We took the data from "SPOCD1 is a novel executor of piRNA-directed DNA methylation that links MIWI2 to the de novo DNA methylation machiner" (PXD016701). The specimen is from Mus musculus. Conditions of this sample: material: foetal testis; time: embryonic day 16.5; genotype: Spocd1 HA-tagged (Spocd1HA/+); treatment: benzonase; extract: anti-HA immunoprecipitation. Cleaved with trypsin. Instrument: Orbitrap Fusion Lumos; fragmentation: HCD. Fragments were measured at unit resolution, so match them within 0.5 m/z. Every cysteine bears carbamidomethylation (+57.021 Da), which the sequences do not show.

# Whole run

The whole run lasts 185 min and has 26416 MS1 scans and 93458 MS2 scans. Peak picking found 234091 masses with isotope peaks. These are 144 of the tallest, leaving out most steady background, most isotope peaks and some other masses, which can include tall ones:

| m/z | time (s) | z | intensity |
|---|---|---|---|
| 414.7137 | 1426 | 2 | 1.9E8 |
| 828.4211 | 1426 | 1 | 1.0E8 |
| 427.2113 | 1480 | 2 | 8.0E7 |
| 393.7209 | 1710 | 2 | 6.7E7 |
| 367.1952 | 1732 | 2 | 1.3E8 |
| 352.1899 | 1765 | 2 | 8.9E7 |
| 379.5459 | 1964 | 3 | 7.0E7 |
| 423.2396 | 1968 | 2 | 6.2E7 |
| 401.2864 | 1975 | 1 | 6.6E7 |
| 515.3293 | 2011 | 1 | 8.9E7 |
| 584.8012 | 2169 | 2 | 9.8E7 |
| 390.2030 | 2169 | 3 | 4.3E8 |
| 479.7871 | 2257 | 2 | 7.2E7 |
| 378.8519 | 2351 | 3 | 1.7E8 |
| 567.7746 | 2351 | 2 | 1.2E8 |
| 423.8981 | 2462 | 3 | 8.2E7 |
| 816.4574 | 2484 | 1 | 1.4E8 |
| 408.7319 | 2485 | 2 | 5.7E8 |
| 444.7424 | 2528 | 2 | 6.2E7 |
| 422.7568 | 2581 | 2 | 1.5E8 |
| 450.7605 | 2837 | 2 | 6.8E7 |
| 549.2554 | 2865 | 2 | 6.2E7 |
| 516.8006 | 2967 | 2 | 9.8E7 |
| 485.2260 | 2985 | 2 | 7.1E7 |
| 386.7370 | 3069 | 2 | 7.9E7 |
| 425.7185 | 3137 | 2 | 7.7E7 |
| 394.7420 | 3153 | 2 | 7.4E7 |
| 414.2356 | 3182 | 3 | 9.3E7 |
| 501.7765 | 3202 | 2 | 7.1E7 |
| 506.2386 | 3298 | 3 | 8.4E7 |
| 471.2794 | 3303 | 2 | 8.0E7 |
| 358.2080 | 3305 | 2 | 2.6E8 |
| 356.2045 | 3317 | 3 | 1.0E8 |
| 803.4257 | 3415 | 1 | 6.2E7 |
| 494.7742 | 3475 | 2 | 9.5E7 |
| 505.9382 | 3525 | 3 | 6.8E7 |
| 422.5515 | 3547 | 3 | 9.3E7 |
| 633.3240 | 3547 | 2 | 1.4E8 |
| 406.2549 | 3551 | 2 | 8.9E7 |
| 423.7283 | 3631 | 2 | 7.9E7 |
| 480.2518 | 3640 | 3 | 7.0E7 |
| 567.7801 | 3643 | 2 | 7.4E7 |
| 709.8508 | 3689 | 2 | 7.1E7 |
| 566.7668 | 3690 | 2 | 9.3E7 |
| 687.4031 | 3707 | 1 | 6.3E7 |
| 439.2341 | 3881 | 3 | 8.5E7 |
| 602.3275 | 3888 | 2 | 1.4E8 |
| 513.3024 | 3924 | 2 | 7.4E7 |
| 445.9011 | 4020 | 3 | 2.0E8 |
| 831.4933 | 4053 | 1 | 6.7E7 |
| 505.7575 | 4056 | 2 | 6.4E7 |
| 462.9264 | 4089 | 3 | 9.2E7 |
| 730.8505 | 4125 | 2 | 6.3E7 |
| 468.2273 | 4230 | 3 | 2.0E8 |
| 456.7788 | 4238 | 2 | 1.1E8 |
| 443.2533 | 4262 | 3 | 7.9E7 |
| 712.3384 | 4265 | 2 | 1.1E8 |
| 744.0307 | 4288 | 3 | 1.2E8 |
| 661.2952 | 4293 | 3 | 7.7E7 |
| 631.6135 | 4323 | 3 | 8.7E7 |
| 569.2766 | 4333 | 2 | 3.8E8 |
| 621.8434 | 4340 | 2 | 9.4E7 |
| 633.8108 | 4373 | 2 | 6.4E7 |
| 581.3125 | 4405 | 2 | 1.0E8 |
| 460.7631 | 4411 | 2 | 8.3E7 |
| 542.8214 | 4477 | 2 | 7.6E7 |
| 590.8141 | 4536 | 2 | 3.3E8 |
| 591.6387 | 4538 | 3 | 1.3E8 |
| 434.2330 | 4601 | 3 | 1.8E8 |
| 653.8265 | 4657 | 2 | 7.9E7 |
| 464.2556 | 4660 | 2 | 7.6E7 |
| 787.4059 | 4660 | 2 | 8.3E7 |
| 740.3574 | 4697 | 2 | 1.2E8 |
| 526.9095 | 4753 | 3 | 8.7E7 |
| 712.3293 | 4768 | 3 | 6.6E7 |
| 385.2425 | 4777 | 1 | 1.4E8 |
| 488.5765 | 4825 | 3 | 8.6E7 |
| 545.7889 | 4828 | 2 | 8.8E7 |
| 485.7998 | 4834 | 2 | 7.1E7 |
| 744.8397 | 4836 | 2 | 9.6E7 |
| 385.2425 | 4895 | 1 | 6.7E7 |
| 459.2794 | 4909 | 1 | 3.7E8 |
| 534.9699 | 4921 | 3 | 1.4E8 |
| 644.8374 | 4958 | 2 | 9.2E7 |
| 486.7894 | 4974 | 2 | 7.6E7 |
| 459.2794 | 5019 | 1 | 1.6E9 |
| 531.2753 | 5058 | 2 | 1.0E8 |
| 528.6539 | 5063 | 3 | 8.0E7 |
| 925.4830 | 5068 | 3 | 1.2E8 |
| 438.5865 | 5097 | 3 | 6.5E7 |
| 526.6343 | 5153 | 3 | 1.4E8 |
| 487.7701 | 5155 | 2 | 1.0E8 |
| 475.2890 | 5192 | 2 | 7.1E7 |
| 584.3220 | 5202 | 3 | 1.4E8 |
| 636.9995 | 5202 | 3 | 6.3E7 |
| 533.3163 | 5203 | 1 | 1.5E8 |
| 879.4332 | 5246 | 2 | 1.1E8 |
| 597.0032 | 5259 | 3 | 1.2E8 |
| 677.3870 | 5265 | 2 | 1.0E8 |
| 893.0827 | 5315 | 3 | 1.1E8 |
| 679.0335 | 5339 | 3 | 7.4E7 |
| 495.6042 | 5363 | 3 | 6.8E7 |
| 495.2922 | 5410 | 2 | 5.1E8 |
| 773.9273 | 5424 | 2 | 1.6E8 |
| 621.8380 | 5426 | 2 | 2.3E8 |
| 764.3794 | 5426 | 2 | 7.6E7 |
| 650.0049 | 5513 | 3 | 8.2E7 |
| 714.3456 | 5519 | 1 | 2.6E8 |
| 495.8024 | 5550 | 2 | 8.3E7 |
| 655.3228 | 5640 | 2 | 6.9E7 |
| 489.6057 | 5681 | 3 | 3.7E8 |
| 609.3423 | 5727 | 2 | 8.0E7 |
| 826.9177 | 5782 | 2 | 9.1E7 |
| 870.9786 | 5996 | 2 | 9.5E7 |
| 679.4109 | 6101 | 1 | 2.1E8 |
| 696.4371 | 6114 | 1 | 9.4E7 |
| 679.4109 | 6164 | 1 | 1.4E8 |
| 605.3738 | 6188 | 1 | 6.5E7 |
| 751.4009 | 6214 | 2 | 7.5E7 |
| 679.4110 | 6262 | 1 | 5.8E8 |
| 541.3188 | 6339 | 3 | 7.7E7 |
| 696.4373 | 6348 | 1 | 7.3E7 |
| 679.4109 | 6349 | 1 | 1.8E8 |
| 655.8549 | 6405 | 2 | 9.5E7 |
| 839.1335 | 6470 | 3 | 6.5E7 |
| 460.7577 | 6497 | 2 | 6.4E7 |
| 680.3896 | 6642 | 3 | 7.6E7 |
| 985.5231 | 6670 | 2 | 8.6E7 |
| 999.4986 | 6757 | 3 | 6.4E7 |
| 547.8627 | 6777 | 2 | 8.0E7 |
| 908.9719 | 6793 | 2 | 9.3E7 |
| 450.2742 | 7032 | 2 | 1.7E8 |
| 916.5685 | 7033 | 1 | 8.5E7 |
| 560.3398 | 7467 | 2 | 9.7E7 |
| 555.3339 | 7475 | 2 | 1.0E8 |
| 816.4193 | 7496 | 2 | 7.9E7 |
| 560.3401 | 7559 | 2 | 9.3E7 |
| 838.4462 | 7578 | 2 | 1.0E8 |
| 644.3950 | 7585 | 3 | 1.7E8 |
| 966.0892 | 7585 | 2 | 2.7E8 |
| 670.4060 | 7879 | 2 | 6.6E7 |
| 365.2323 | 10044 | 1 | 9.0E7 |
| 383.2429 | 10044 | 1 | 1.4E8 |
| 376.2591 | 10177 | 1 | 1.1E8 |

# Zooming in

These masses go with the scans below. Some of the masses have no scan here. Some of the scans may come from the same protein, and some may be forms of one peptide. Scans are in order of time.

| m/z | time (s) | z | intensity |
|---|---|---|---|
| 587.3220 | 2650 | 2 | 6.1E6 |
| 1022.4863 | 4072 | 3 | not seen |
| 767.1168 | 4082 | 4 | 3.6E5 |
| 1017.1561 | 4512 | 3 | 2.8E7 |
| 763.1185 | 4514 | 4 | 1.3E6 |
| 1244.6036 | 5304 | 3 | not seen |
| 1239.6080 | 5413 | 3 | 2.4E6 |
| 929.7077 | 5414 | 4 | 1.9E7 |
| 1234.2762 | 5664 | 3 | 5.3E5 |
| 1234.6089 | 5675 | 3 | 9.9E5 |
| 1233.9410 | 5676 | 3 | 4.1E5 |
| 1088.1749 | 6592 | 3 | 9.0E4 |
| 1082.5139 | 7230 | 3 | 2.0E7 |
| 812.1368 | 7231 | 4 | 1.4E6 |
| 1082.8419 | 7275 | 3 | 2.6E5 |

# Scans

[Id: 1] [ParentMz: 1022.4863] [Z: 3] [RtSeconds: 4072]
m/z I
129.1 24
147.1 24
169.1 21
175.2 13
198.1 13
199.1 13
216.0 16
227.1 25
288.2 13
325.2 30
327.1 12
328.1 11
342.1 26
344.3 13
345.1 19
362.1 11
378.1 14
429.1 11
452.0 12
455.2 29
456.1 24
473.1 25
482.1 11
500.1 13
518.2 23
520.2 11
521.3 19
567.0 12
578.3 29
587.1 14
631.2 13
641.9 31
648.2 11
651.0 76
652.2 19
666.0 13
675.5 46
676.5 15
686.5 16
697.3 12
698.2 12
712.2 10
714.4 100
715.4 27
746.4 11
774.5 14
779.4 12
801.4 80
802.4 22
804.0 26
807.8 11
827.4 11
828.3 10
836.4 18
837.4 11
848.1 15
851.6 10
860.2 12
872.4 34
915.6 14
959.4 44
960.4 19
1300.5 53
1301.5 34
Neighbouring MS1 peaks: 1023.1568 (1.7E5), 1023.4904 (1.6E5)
Matches: {"QSEQPVKPVGPVM[Oxidation]DDAAPEDSASPVSQQR": "99%"}
From: TP53-binding protein 1 (Tp53bp1, P70399)
Assignments: y1 175.2 | y4 518.2 | y6 714.4 | y7 801.4 | y8 872.4 | y9 959.4 | y12 1300.5 | y12++ 651.0 | y13++ 686.5 | b2 216.0 | b3 345.1 | b4 473.1 | b16++ 848.1 | b2-H2O 198.1 | b3-H2O 327.1 | b4-H2O 455.2 | b6-NH3 652.2 | y6-NH3 or b13++ 697.3 | b7-H2O or y15++ 779.4 | y6 M+1 715.4 | y7 M+1 802.4 | y9 M+1 960.4 | y12 M+1 1301.5

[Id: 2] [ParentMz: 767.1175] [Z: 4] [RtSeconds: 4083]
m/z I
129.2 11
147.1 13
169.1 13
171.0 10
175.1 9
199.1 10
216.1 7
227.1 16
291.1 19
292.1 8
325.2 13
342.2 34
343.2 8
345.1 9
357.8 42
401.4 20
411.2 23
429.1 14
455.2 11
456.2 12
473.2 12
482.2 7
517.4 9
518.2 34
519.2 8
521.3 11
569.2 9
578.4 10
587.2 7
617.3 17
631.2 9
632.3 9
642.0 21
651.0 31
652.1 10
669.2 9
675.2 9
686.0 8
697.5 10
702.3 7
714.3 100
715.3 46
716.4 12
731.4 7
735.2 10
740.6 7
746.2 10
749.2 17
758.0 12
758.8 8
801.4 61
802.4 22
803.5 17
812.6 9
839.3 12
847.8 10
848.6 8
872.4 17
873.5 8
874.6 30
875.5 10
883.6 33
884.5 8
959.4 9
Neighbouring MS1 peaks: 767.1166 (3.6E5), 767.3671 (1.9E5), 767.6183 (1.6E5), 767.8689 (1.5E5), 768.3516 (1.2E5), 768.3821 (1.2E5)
Same neutral mass as scan 1, at another charge and at about the same time. Recurring here: scan 1's b16++, y1, y4, y6, y7, y8, y9 and y12++.
Matches: {"QSEQPVKPVGPVM[Oxidation]DDAAPEDSASPVSQQR": "99%"}
From: TP53-binding protein 1 (Tp53bp1, P70399)
Assignments: y1 175.1 | y4 518.2 | y5 617.3 | y6 714.3 | y6++ 357.8 | y7 801.4 | y7++ 401.4 | y8 872.4 | y9 959.4 | y12++ 651.0 | b2 216.1 | b3 345.1 | b4 473.2 | b6 669.2 | b13++ 697.5 | b15++ 812.6 | b16++ 847.8 | b17++ 883.6 | b2-NH3 199.1 | b4-H2O 455.2 | b4-NH3 456.2 | y4 M+1 519.2 | y6 M+1 715.3 | y7 M+1 802.4 | y8 M+1 873.5

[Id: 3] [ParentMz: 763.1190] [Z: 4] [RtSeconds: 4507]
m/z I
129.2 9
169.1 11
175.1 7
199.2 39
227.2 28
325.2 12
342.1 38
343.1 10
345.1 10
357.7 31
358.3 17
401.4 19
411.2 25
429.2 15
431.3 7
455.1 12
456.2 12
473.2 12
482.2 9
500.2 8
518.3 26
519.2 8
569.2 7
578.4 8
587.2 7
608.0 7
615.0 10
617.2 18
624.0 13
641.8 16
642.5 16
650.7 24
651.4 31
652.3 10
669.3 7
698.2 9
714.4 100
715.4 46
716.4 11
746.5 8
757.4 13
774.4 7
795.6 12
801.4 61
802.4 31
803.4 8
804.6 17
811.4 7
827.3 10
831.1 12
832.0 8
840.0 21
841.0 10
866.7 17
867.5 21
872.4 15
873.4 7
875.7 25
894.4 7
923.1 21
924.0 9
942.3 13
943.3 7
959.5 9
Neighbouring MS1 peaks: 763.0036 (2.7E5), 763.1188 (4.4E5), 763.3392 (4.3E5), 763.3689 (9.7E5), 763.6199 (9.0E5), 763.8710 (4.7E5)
Relative to scan 1, this peptide measures about 15.99 Da lighter. Shared peaks include that scan's b3, b4, y1, y4, y6, y7, y8 and y9. Moved by the same mass, divided by the ion's charge: scan 1's b16++ to 840.0.
Matches: {"QSEQPVKPVGPVMDDAAPEDSASPVSQQR": "99%"}
From: TP53-binding protein 1 (Tp53bp1, P70399)
Assignments: y1 175.1 | y3 431.3 | y4 518.3 | y5 617.2 | y6 714.4 | y6++ 357.7 | y7 801.4 | y7++ 401.4 | y8 872.4 | y9 959.5 | b3 345.1 | b4 473.2 | b6 669.3 | b8 894.4 | b12++ 624.0 | b15++ 804.6 | b16++ 840.0 | b17++ 875.7 | b4-H2O 455.1 | b4-NH3 456.2 | y4 M+1 519.2 | y6 M+1 715.4 | y7 M+1 802.4 | y8 M+1 873.4

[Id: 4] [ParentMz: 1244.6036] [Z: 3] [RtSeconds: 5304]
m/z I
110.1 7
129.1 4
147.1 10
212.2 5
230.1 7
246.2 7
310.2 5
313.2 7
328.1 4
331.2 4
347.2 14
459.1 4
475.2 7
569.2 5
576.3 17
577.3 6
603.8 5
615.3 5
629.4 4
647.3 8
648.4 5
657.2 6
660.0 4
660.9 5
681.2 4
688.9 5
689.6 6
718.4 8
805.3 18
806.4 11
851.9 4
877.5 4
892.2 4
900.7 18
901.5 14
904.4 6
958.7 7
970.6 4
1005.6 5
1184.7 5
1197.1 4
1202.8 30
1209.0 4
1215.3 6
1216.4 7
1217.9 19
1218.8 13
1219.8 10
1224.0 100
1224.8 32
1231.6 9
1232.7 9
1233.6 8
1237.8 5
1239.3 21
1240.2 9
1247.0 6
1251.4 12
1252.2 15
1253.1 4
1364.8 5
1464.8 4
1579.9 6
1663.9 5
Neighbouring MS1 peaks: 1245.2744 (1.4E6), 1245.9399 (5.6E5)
Matches: {"M[Oxidation]LM[Oxidation]DRPTQSNIGIQTVDHSLCAPETVSAATQTVK": "99%"}
From: TP53-binding protein 1 (Tp53bp1, P70399)
Assignments: y1 147.1 | y2 246.2 | y3 347.2 | y4 475.2 | y5 576.3 | y6 647.3 | y7 718.4 | y8 805.3 | y9 904.4 | y12 1231.6 | y17++ 900.7 | b7 877.5 | b10++ 603.8 | b12++ 688.9 | b22++ 1251.4 | y1-H2O 129.1 | y6-H2O 629.4 | H immonium 110.1 | y5 M+1 577.3 | y8 M+1 806.4 | y12 M+1 1232.7

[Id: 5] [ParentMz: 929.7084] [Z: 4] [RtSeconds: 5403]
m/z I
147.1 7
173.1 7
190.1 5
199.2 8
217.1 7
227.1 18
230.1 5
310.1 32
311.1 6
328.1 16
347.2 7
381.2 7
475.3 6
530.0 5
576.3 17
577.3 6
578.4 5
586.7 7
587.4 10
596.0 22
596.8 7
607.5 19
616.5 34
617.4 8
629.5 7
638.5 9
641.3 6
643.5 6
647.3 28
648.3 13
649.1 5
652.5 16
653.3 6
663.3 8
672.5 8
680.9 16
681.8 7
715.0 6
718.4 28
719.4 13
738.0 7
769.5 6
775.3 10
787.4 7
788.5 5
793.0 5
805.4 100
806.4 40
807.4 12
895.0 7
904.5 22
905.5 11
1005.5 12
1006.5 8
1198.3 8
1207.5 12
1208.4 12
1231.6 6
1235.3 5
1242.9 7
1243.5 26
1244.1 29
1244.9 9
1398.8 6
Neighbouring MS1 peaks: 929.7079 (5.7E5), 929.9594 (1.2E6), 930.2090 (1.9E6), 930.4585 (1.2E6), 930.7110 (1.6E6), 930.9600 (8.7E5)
Matches: {"MLM[Oxidation]DRPTQSNIGIQTVDHSLCAPETVSAATQTVK": "45%", "M[Oxidation]LMDRPTQSNIGIQTVDHSLCAPETVSAATQTVK": "40%"}
From: TP53-binding protein 1 (Tp53bp1, P70399)
Assignments for the first candidate: y1 147.1 | y3 347.2 | y4 475.3 | y5 576.3 | y6 647.3 | y7 718.4 | y8 805.4 | y9 904.5 | y10 1005.5 | y12 1231.6 | y12++ 616.5 | b5 663.3 | b10++ 596.0 | b11++ 652.5 | b12++ 680.9 | b22++ 1243.5 | y8-H2O 787.4 | b2-H2O 227.1 | a2 217.1 | b21++ or y23++ 1207.5 | y5 M+1 577.3 | y6 M+1 648.3 | y7 M+1 719.4 | y8 M+1 806.4 | y9 M+1 905.5 | y10 M+1 1006.5

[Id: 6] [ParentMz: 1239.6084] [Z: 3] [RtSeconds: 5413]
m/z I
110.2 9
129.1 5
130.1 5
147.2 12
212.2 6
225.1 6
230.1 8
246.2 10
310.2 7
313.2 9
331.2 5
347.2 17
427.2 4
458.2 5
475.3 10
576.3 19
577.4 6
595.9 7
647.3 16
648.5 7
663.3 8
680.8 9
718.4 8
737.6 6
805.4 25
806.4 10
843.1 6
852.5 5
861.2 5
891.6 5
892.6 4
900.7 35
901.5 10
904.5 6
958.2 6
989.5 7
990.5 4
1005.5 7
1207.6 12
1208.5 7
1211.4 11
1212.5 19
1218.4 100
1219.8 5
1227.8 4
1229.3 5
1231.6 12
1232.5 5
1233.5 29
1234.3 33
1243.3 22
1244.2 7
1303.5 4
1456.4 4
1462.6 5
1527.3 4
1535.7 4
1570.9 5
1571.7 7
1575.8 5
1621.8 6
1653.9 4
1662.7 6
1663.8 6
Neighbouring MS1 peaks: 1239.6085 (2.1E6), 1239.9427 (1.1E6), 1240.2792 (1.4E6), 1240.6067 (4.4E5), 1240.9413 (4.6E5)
Matches: {"MLM[Oxidation]DRPTQSNIGIQTVDHSLCAPETVSAATQTVK as its M+1 isotope": "80%", "M[Oxidation]LMDRPTQSNIGIQTVDHSLCAPETVSAATQTVK as its M+1 isotope": "20%"}
From: TP53-binding protein 1 (Tp53bp1, P70399)
Assignments for the first candidate: y1 147.2 | y2 246.2 | y3 347.2 | y4 475.3 | y5 576.3 | y6 647.3 | y7 718.4 | y8 805.4 | y9 904.5 | y10 1005.5 | y12 1231.6 | y14 1462.6 | y15 1575.8 | y17++ 900.7 | y18++ 958.2 | y29++ 1527.3 | b5 663.3 | b7 861.2 | b8 989.5 | b10++ 595.9 | b11 1303.5 | b12++ 680.8 | b22++ 1243.3 | b26++ 1456.4 | b28++ 1535.7 | b29++ 1570.9 | y1-H2O 129.1 | y1-NH3 130.1 | y4-NH3 458.2 | y17-H2O++ 891.6 | y31-H2O++ 1653.9 | b22-H2O++ 1234.3 | precursor-H2O+++ 1233.5 | H immonium 110.2 | y5 M+1 577.4 | y6 M+1 648.5 | y8 M+1 806.4 | b8 M+1 990.5 | y12 M+1 1232.5

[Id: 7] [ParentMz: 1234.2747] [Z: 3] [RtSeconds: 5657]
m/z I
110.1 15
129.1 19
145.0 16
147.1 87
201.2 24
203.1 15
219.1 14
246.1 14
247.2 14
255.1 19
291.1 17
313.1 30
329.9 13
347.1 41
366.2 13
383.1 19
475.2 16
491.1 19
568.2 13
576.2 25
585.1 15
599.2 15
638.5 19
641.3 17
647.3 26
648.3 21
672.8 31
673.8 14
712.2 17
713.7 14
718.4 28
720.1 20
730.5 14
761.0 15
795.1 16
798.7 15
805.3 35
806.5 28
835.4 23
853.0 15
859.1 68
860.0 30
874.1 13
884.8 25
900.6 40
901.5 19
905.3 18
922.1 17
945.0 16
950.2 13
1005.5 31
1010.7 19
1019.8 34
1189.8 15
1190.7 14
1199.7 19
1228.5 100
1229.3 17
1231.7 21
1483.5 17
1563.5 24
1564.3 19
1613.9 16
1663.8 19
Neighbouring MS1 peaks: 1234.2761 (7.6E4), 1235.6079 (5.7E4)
Matches: {"MLMDRPTQSNIGIQTVDHSLCAPETVSAATQTVK as its M+1 isotope": "85%", "another sequence or form": "15%"}
From: TP53-binding protein 1 (Tp53bp1, P70399)
Assignments: y1 147.1 | y2 246.1 | y3 347.1 | y4 475.2 | y5 576.2 | y7 718.4 | y8 805.3 | y10 1005.5 | y12 1231.7 | y17++ 900.6 | b4 491.1 | b12++ 672.8 | b18++ 1019.8 | b21++ 1199.7 | y1-H2O 129.1 | y6 or b5 647.3 | H immonium 110.1

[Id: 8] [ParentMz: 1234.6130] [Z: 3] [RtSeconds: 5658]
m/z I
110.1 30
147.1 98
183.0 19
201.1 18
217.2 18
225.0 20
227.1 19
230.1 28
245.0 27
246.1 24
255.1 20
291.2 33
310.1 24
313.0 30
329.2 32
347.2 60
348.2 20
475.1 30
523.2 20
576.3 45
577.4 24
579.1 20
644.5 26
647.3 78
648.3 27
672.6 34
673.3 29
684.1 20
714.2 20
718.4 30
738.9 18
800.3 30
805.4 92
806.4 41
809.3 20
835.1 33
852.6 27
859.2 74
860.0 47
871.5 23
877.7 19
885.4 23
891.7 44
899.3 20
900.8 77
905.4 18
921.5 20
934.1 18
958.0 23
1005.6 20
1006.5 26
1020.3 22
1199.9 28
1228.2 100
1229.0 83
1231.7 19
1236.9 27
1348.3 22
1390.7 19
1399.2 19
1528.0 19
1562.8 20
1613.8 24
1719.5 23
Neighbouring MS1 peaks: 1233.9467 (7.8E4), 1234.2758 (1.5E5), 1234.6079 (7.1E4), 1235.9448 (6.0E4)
Matches: {"MLMDRPTQSNIGIQTVDHSLCAPETVSAATQTVK as its M+2 isotope": "85%", "another sequence or form": "15%"}
From: TP53-binding protein 1 (Tp53bp1, P70399)
Assignments: y1 147.1 | y2 246.1 | y3 347.2 | y4 475.1 | y5 576.3 | y7 718.4 | y8 805.4 | y10 1005.6 | y12 1231.7 | y17++ 900.8 | y18++ 958.0 | b2 245.0 | b11++ 644.5 | b12++ 673.3 | b21++ 1199.9 | b21+++ 800.3 | b24++ 1348.3 | b24+++ 899.3 | b29++ 1562.8 | y3-H2O 329.2 | b2-H2O 227.1 | b5 or y6 647.3 | precursor-H2O+++ 1228.2 | H immonium 110.1 | y8 M+1 806.4

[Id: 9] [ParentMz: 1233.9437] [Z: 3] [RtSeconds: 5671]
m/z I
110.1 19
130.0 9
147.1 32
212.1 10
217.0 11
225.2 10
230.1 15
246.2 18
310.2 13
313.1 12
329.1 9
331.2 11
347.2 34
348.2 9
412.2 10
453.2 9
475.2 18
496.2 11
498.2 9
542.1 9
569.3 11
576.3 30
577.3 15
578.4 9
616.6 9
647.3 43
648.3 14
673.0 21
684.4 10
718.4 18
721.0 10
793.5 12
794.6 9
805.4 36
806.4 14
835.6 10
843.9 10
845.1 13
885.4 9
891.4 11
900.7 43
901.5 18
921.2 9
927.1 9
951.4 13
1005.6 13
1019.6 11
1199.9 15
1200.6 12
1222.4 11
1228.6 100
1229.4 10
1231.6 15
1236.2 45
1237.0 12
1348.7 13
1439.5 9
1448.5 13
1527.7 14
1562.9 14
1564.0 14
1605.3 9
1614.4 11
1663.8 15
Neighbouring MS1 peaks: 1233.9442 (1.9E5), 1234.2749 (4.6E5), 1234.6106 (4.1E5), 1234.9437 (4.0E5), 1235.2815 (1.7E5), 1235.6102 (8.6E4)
Relative to scan 4, the neutral mass is about 31.98 Da lighter. The peaks in common include scan 4's y2, y3, y4, y5, y7, y8, y12 and y17++. Moved by the same mass, divided by the ion's charge: that scan's b12++ to 673.0.
Matches: {"MLMDRPTQSNIGIQTVDHSLCAPETVSAATQTVK": "99%"}
From: TP53-binding protein 1 (Tp53bp1, P70399)
Assignments: y1 147.1 | y2 246.2 | y3 347.2 | y4 475.2 | y5 576.3 | y7 718.4 | y8 805.4 | y10 1005.6 | y12 1231.6 | y12++ 616.6 | y17++ 900.7 | y30++ 1605.3 | b12++ 673.0 | b14++ 793.5 | b15++ 843.9 | b17++ 951.4 | b18++ 1019.6 | b21++ 1199.9 | b26++ 1448.5 | b29++ 1562.9 | y1-NH3 130.0 | y3-H2O 329.1 | y17-H2O++ 891.4 | a2 217.0 | b5 or y6 647.3 | b28++ or y29++ 1527.7 | H immonium 110.1 | y5 M+1 577.3 | y8 M+1 806.4

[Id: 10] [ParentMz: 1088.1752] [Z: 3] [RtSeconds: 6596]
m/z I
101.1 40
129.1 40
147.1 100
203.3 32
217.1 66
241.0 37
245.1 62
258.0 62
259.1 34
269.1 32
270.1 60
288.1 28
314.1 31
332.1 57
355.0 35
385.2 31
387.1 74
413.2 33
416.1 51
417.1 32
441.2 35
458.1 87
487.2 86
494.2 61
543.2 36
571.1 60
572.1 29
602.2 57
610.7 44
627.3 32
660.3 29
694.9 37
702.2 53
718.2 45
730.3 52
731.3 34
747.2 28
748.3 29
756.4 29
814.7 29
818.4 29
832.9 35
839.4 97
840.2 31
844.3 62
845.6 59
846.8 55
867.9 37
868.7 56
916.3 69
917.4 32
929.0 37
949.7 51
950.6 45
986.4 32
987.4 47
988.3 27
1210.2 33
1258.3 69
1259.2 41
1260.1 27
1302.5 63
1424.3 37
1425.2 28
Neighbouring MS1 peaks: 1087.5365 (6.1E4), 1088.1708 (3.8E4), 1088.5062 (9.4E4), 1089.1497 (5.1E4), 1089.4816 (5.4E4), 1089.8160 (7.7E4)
Matches: {"ASQEPFSPAEDVM[Oxidation]ETDLLEGLAAN[Deamidated]QDRPSK": "40%", "ASQEPFSPAEDVM[Oxidation]ETDLLEGLAANQ[Deamidated]DRPSK": "35%", "another sequence or form": "25%"}
From: TP53-binding protein 1 (Tp53bp1, P70399), if the peptide is right
Assignments for the first candidate: y1 147.1 | y4 487.2 | y5 602.2 | y6 730.3 | y8 916.3 | y9 987.4 | y9++ 494.2 | y15++ 814.7 | y19+++ 702.2 | y22++ 1210.2 | y23+++ 839.4 | y24++ 1302.5 | y26++ 1424.3 | b4 416.1 | b6 660.3 | b7 747.2 | b8 844.3 | b15++ 818.4 | y1-H2O 129.1 | b3-H2O 269.1 | y8 M+1 917.4 | y9 M+1 988.3

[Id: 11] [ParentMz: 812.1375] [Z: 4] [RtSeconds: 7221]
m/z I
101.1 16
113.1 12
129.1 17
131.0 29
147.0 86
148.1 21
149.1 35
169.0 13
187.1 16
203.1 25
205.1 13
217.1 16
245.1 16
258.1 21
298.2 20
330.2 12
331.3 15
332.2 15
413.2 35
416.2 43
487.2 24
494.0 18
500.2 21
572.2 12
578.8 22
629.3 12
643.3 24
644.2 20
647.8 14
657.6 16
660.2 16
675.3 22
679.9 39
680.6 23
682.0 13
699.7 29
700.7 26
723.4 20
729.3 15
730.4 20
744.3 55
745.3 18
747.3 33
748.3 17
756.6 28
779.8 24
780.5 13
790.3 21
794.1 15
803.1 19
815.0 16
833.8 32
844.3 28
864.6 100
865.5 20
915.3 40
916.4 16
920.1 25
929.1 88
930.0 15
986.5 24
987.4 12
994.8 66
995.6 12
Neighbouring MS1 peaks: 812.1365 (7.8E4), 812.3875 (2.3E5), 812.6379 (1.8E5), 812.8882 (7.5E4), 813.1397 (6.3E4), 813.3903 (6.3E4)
Matches: {"ASQEPFSPAEDVMETDLLEGLAANQDRPSK": "99%"}
From: TP53-binding protein 1 (Tp53bp1, P70399)
Assignments: y1 147.0 | y3 331.3 | y4 487.2 | y6 730.4 | y9 986.5 | y11++ 578.8 | y16++ 864.6 | y17++ 929.1 | y18++ 994.8 | y23+++ 833.8 | b4 416.2 | b6 660.2 | b7 747.3 | a2 131.0 | y12++ or b6-NH3 643.3 | b8 or y7 844.3 | b9 or y8 915.3 | b7 M+1 748.3 | y9 M+1 987.4

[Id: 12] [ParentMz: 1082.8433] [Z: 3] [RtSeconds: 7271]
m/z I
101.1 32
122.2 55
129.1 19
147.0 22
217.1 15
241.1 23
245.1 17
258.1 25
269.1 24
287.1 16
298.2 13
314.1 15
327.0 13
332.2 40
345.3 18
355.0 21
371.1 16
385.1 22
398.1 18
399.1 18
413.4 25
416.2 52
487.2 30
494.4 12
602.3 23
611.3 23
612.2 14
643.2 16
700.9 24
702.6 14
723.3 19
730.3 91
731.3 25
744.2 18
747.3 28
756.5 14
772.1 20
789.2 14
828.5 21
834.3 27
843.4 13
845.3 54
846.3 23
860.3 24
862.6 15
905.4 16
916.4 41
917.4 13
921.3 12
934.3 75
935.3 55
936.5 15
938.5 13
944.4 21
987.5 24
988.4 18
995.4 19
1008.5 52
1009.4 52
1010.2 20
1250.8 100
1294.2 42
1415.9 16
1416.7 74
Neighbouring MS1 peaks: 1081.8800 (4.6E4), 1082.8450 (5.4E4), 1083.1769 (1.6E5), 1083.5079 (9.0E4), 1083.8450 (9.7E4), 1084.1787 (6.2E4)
Matches: {"ASQEPFSPAEDVMETDLLEGLAANQ[Deamidated]DRPSK": "45%", "ASQEPFSPAEDVMETDLLEGLAAN[Deamidated]QDRPSK": "40%", "another sequence or form": "15%"}
From: TP53-binding protein 1 (Tp53bp1, P70399)
Assignments for the first candidate: y1 147.0 | y4 487.2 | y5 602.3 | y6 731.3 | y7 845.3 | y8 916.4 | y9 987.5 | y9++ 494.4 | y18++ 995.4 | y23++ 1250.8 | y23+++ 834.3 | y24++ 1294.2 | y26++ 1416.7 | y26+++ 944.4 | b3 287.1 | b4 416.2 | b7 747.3 | y1-H2O 129.1 | y2-NH3 217.1 | b3-H2O 269.1 | b4-H2O 398.1 | b4-NH3 399.1 | b6-NH3 643.2 | b7-NH3 730.3 | y7 M+1 846.3 | y8 M+1 917.4 | y9 M+1 988.4

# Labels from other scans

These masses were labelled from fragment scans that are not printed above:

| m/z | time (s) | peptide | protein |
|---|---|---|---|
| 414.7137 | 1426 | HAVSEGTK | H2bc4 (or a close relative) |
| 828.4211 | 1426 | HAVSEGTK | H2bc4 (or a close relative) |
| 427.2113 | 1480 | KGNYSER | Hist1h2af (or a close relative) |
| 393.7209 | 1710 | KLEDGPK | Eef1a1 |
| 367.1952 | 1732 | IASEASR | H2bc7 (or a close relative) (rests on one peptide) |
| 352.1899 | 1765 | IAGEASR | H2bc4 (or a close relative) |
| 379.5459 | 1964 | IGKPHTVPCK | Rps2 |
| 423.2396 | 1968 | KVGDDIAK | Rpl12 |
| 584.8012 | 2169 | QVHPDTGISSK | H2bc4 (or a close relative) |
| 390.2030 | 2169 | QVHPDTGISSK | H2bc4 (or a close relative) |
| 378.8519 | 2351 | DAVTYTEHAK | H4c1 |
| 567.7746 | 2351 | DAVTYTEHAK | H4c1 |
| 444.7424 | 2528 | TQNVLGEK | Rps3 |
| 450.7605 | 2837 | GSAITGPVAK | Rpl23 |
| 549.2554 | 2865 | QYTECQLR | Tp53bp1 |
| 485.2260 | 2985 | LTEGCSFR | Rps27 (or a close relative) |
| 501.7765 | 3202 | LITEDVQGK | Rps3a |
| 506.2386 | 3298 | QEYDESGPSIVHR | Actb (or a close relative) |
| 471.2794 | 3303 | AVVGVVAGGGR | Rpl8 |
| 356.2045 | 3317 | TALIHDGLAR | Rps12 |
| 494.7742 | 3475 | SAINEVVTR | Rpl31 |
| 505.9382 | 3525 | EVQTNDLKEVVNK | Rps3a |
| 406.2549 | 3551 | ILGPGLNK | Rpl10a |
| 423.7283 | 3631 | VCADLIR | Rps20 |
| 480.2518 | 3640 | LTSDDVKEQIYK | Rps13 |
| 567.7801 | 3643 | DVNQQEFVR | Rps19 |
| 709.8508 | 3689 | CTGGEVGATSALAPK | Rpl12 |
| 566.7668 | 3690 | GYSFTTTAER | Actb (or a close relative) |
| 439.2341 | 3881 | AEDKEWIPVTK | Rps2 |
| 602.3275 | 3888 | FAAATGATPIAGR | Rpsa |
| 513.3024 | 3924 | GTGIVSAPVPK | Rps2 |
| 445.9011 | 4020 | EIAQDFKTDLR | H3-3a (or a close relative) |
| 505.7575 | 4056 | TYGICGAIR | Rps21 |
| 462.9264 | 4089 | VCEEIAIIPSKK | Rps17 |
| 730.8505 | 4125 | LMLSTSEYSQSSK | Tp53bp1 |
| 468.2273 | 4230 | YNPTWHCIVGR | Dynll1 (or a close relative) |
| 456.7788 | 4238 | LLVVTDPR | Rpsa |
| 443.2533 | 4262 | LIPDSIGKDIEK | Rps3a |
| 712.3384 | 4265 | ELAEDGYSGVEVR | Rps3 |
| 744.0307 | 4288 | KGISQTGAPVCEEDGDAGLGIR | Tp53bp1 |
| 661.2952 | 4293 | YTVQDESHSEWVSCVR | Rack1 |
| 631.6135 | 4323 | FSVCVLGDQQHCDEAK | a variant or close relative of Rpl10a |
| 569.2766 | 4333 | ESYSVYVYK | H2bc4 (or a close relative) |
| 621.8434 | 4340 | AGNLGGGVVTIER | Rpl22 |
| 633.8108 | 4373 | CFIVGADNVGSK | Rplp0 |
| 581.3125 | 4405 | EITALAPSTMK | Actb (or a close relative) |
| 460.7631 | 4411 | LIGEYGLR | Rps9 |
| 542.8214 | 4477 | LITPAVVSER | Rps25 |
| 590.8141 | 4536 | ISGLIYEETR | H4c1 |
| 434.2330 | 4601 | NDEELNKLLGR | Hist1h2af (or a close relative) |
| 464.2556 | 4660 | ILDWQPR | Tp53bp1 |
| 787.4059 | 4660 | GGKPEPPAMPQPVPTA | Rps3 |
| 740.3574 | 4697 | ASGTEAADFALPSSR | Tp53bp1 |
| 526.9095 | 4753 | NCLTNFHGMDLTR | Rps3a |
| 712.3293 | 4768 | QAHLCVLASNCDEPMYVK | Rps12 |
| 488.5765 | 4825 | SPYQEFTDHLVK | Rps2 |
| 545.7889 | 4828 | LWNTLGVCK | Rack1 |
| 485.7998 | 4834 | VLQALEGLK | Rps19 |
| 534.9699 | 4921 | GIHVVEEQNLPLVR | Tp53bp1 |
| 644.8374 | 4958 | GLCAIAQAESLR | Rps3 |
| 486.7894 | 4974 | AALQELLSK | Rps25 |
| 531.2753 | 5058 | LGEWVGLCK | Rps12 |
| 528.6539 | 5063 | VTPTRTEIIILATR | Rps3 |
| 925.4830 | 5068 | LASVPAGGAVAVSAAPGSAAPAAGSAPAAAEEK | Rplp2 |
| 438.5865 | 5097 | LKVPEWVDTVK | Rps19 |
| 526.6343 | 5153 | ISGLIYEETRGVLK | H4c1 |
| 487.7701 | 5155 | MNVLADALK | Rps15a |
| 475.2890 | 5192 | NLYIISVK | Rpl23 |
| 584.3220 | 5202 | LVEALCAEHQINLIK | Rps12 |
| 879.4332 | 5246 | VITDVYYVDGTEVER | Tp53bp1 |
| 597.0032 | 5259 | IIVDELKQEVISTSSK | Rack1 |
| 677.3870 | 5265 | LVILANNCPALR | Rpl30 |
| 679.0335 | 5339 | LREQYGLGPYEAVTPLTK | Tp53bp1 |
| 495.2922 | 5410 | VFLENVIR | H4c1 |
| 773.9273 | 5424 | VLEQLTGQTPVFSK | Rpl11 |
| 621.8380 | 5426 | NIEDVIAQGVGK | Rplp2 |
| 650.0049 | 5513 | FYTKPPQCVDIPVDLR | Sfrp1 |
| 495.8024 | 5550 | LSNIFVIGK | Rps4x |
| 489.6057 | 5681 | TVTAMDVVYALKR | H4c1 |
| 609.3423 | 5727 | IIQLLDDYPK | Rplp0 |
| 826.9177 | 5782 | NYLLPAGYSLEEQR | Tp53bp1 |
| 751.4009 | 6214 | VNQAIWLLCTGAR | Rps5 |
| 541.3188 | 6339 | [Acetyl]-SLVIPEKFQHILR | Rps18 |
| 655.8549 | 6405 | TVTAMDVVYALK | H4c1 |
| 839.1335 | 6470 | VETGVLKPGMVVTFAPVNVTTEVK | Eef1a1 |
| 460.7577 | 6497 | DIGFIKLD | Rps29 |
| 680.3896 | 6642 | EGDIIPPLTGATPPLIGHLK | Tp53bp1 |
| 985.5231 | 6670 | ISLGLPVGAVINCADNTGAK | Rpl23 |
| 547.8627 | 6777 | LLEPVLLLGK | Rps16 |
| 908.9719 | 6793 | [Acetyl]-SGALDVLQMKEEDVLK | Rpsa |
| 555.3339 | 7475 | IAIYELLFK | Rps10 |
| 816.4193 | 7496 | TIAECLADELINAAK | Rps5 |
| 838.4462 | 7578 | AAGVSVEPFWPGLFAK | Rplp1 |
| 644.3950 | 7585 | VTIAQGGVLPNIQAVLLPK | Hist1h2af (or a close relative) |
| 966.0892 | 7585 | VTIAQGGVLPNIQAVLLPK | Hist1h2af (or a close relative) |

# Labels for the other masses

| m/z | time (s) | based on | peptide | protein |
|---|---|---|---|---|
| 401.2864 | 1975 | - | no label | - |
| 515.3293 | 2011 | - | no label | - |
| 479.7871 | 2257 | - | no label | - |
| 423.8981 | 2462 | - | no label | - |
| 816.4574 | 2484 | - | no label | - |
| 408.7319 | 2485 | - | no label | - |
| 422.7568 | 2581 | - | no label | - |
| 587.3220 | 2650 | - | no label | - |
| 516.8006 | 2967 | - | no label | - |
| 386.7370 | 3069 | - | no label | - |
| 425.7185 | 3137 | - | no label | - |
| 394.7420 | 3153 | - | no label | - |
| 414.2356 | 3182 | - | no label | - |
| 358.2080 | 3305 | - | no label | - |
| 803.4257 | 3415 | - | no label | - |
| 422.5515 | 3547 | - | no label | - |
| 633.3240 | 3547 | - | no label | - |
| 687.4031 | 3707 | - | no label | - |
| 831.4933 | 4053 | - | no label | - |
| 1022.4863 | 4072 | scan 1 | QSEQPVKPVGPVM[Oxidation]DDAAPEDSASPVSQQR | Tp53bp1 |
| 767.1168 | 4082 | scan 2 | QSEQPVKPVGPVM[Oxidation]DDAAPEDSASPVSQQR | Tp53bp1 |
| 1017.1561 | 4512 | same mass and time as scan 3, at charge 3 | QSEQPVKPVGPVMDDAAPEDSASPVSQQR | Tp53bp1 |
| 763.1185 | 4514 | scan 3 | QSEQPVKPVGPVMDDAAPEDSASPVSQQR | Tp53bp1 |
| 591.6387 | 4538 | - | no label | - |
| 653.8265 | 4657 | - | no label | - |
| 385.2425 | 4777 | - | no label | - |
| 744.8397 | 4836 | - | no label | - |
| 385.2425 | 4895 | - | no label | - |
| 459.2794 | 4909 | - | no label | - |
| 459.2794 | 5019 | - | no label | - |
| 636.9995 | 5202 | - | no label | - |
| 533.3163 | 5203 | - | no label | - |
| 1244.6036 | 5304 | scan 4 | M[Oxidation]LM[Oxidation]DRPTQSNIGIQTVDHSLCAPETVSAATQTVK | Tp53bp1 |
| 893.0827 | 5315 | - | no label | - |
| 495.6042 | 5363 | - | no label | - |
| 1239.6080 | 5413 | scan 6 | MLM[Oxidation]DRPTQSNIGIQTVDHSLCAPETVSAATQTVK as its M+1 isotope (site uncertain) | Tp53bp1 |
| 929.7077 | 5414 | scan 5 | MLM[Oxidation]DRPTQSNIGIQTVDHSLCAPETVSAATQTVK (site uncertain) | Tp53bp1 |
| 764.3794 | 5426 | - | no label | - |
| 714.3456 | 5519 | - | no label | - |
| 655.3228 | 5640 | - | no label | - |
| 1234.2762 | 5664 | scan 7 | MLMDRPTQSNIGIQTVDHSLCAPETVSAATQTVK as its M+1 isotope | Tp53bp1 |
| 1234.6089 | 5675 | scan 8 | MLMDRPTQSNIGIQTVDHSLCAPETVSAATQTVK as its M+2 isotope | Tp53bp1 |
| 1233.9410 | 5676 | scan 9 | MLMDRPTQSNIGIQTVDHSLCAPETVSAATQTVK | Tp53bp1 |
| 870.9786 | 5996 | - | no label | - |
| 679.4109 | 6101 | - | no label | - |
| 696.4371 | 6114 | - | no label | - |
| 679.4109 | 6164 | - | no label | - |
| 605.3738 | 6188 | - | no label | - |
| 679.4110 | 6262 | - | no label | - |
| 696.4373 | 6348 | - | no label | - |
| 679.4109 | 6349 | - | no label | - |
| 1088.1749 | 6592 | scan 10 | ASQEPFSPAEDVM[Oxidation]ETDLLEGLAAN[Deamidated]QDRPSK (only a guess) | Tp53bp1, if the peptide is right |
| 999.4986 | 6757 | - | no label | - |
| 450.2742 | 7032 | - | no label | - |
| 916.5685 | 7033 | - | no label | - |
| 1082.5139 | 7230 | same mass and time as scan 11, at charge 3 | ASQEPFSPAEDVMETDLLEGLAANQDRPSK | Tp53bp1 |
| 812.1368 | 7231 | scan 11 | ASQEPFSPAEDVMETDLLEGLAANQDRPSK | Tp53bp1 |
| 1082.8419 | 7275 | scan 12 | ASQEPFSPAEDVMETDLLEGLAANQ[Deamidated]DRPSK (site uncertain) | Tp53bp1 |
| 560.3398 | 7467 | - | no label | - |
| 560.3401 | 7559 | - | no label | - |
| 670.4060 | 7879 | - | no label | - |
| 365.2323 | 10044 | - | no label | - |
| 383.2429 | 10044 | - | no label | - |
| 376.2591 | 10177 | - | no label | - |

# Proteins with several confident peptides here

- Scans 1, 2, 3, 4, 5, 6, 7, 8, 9, 11 and 12: 3 peptides of TP53-binding protein 1 (Tp53bp1, P70399). These scans cover residues 1074-1102 and 1109-1172 of its 1969 residues. Scan 10 may belong here too.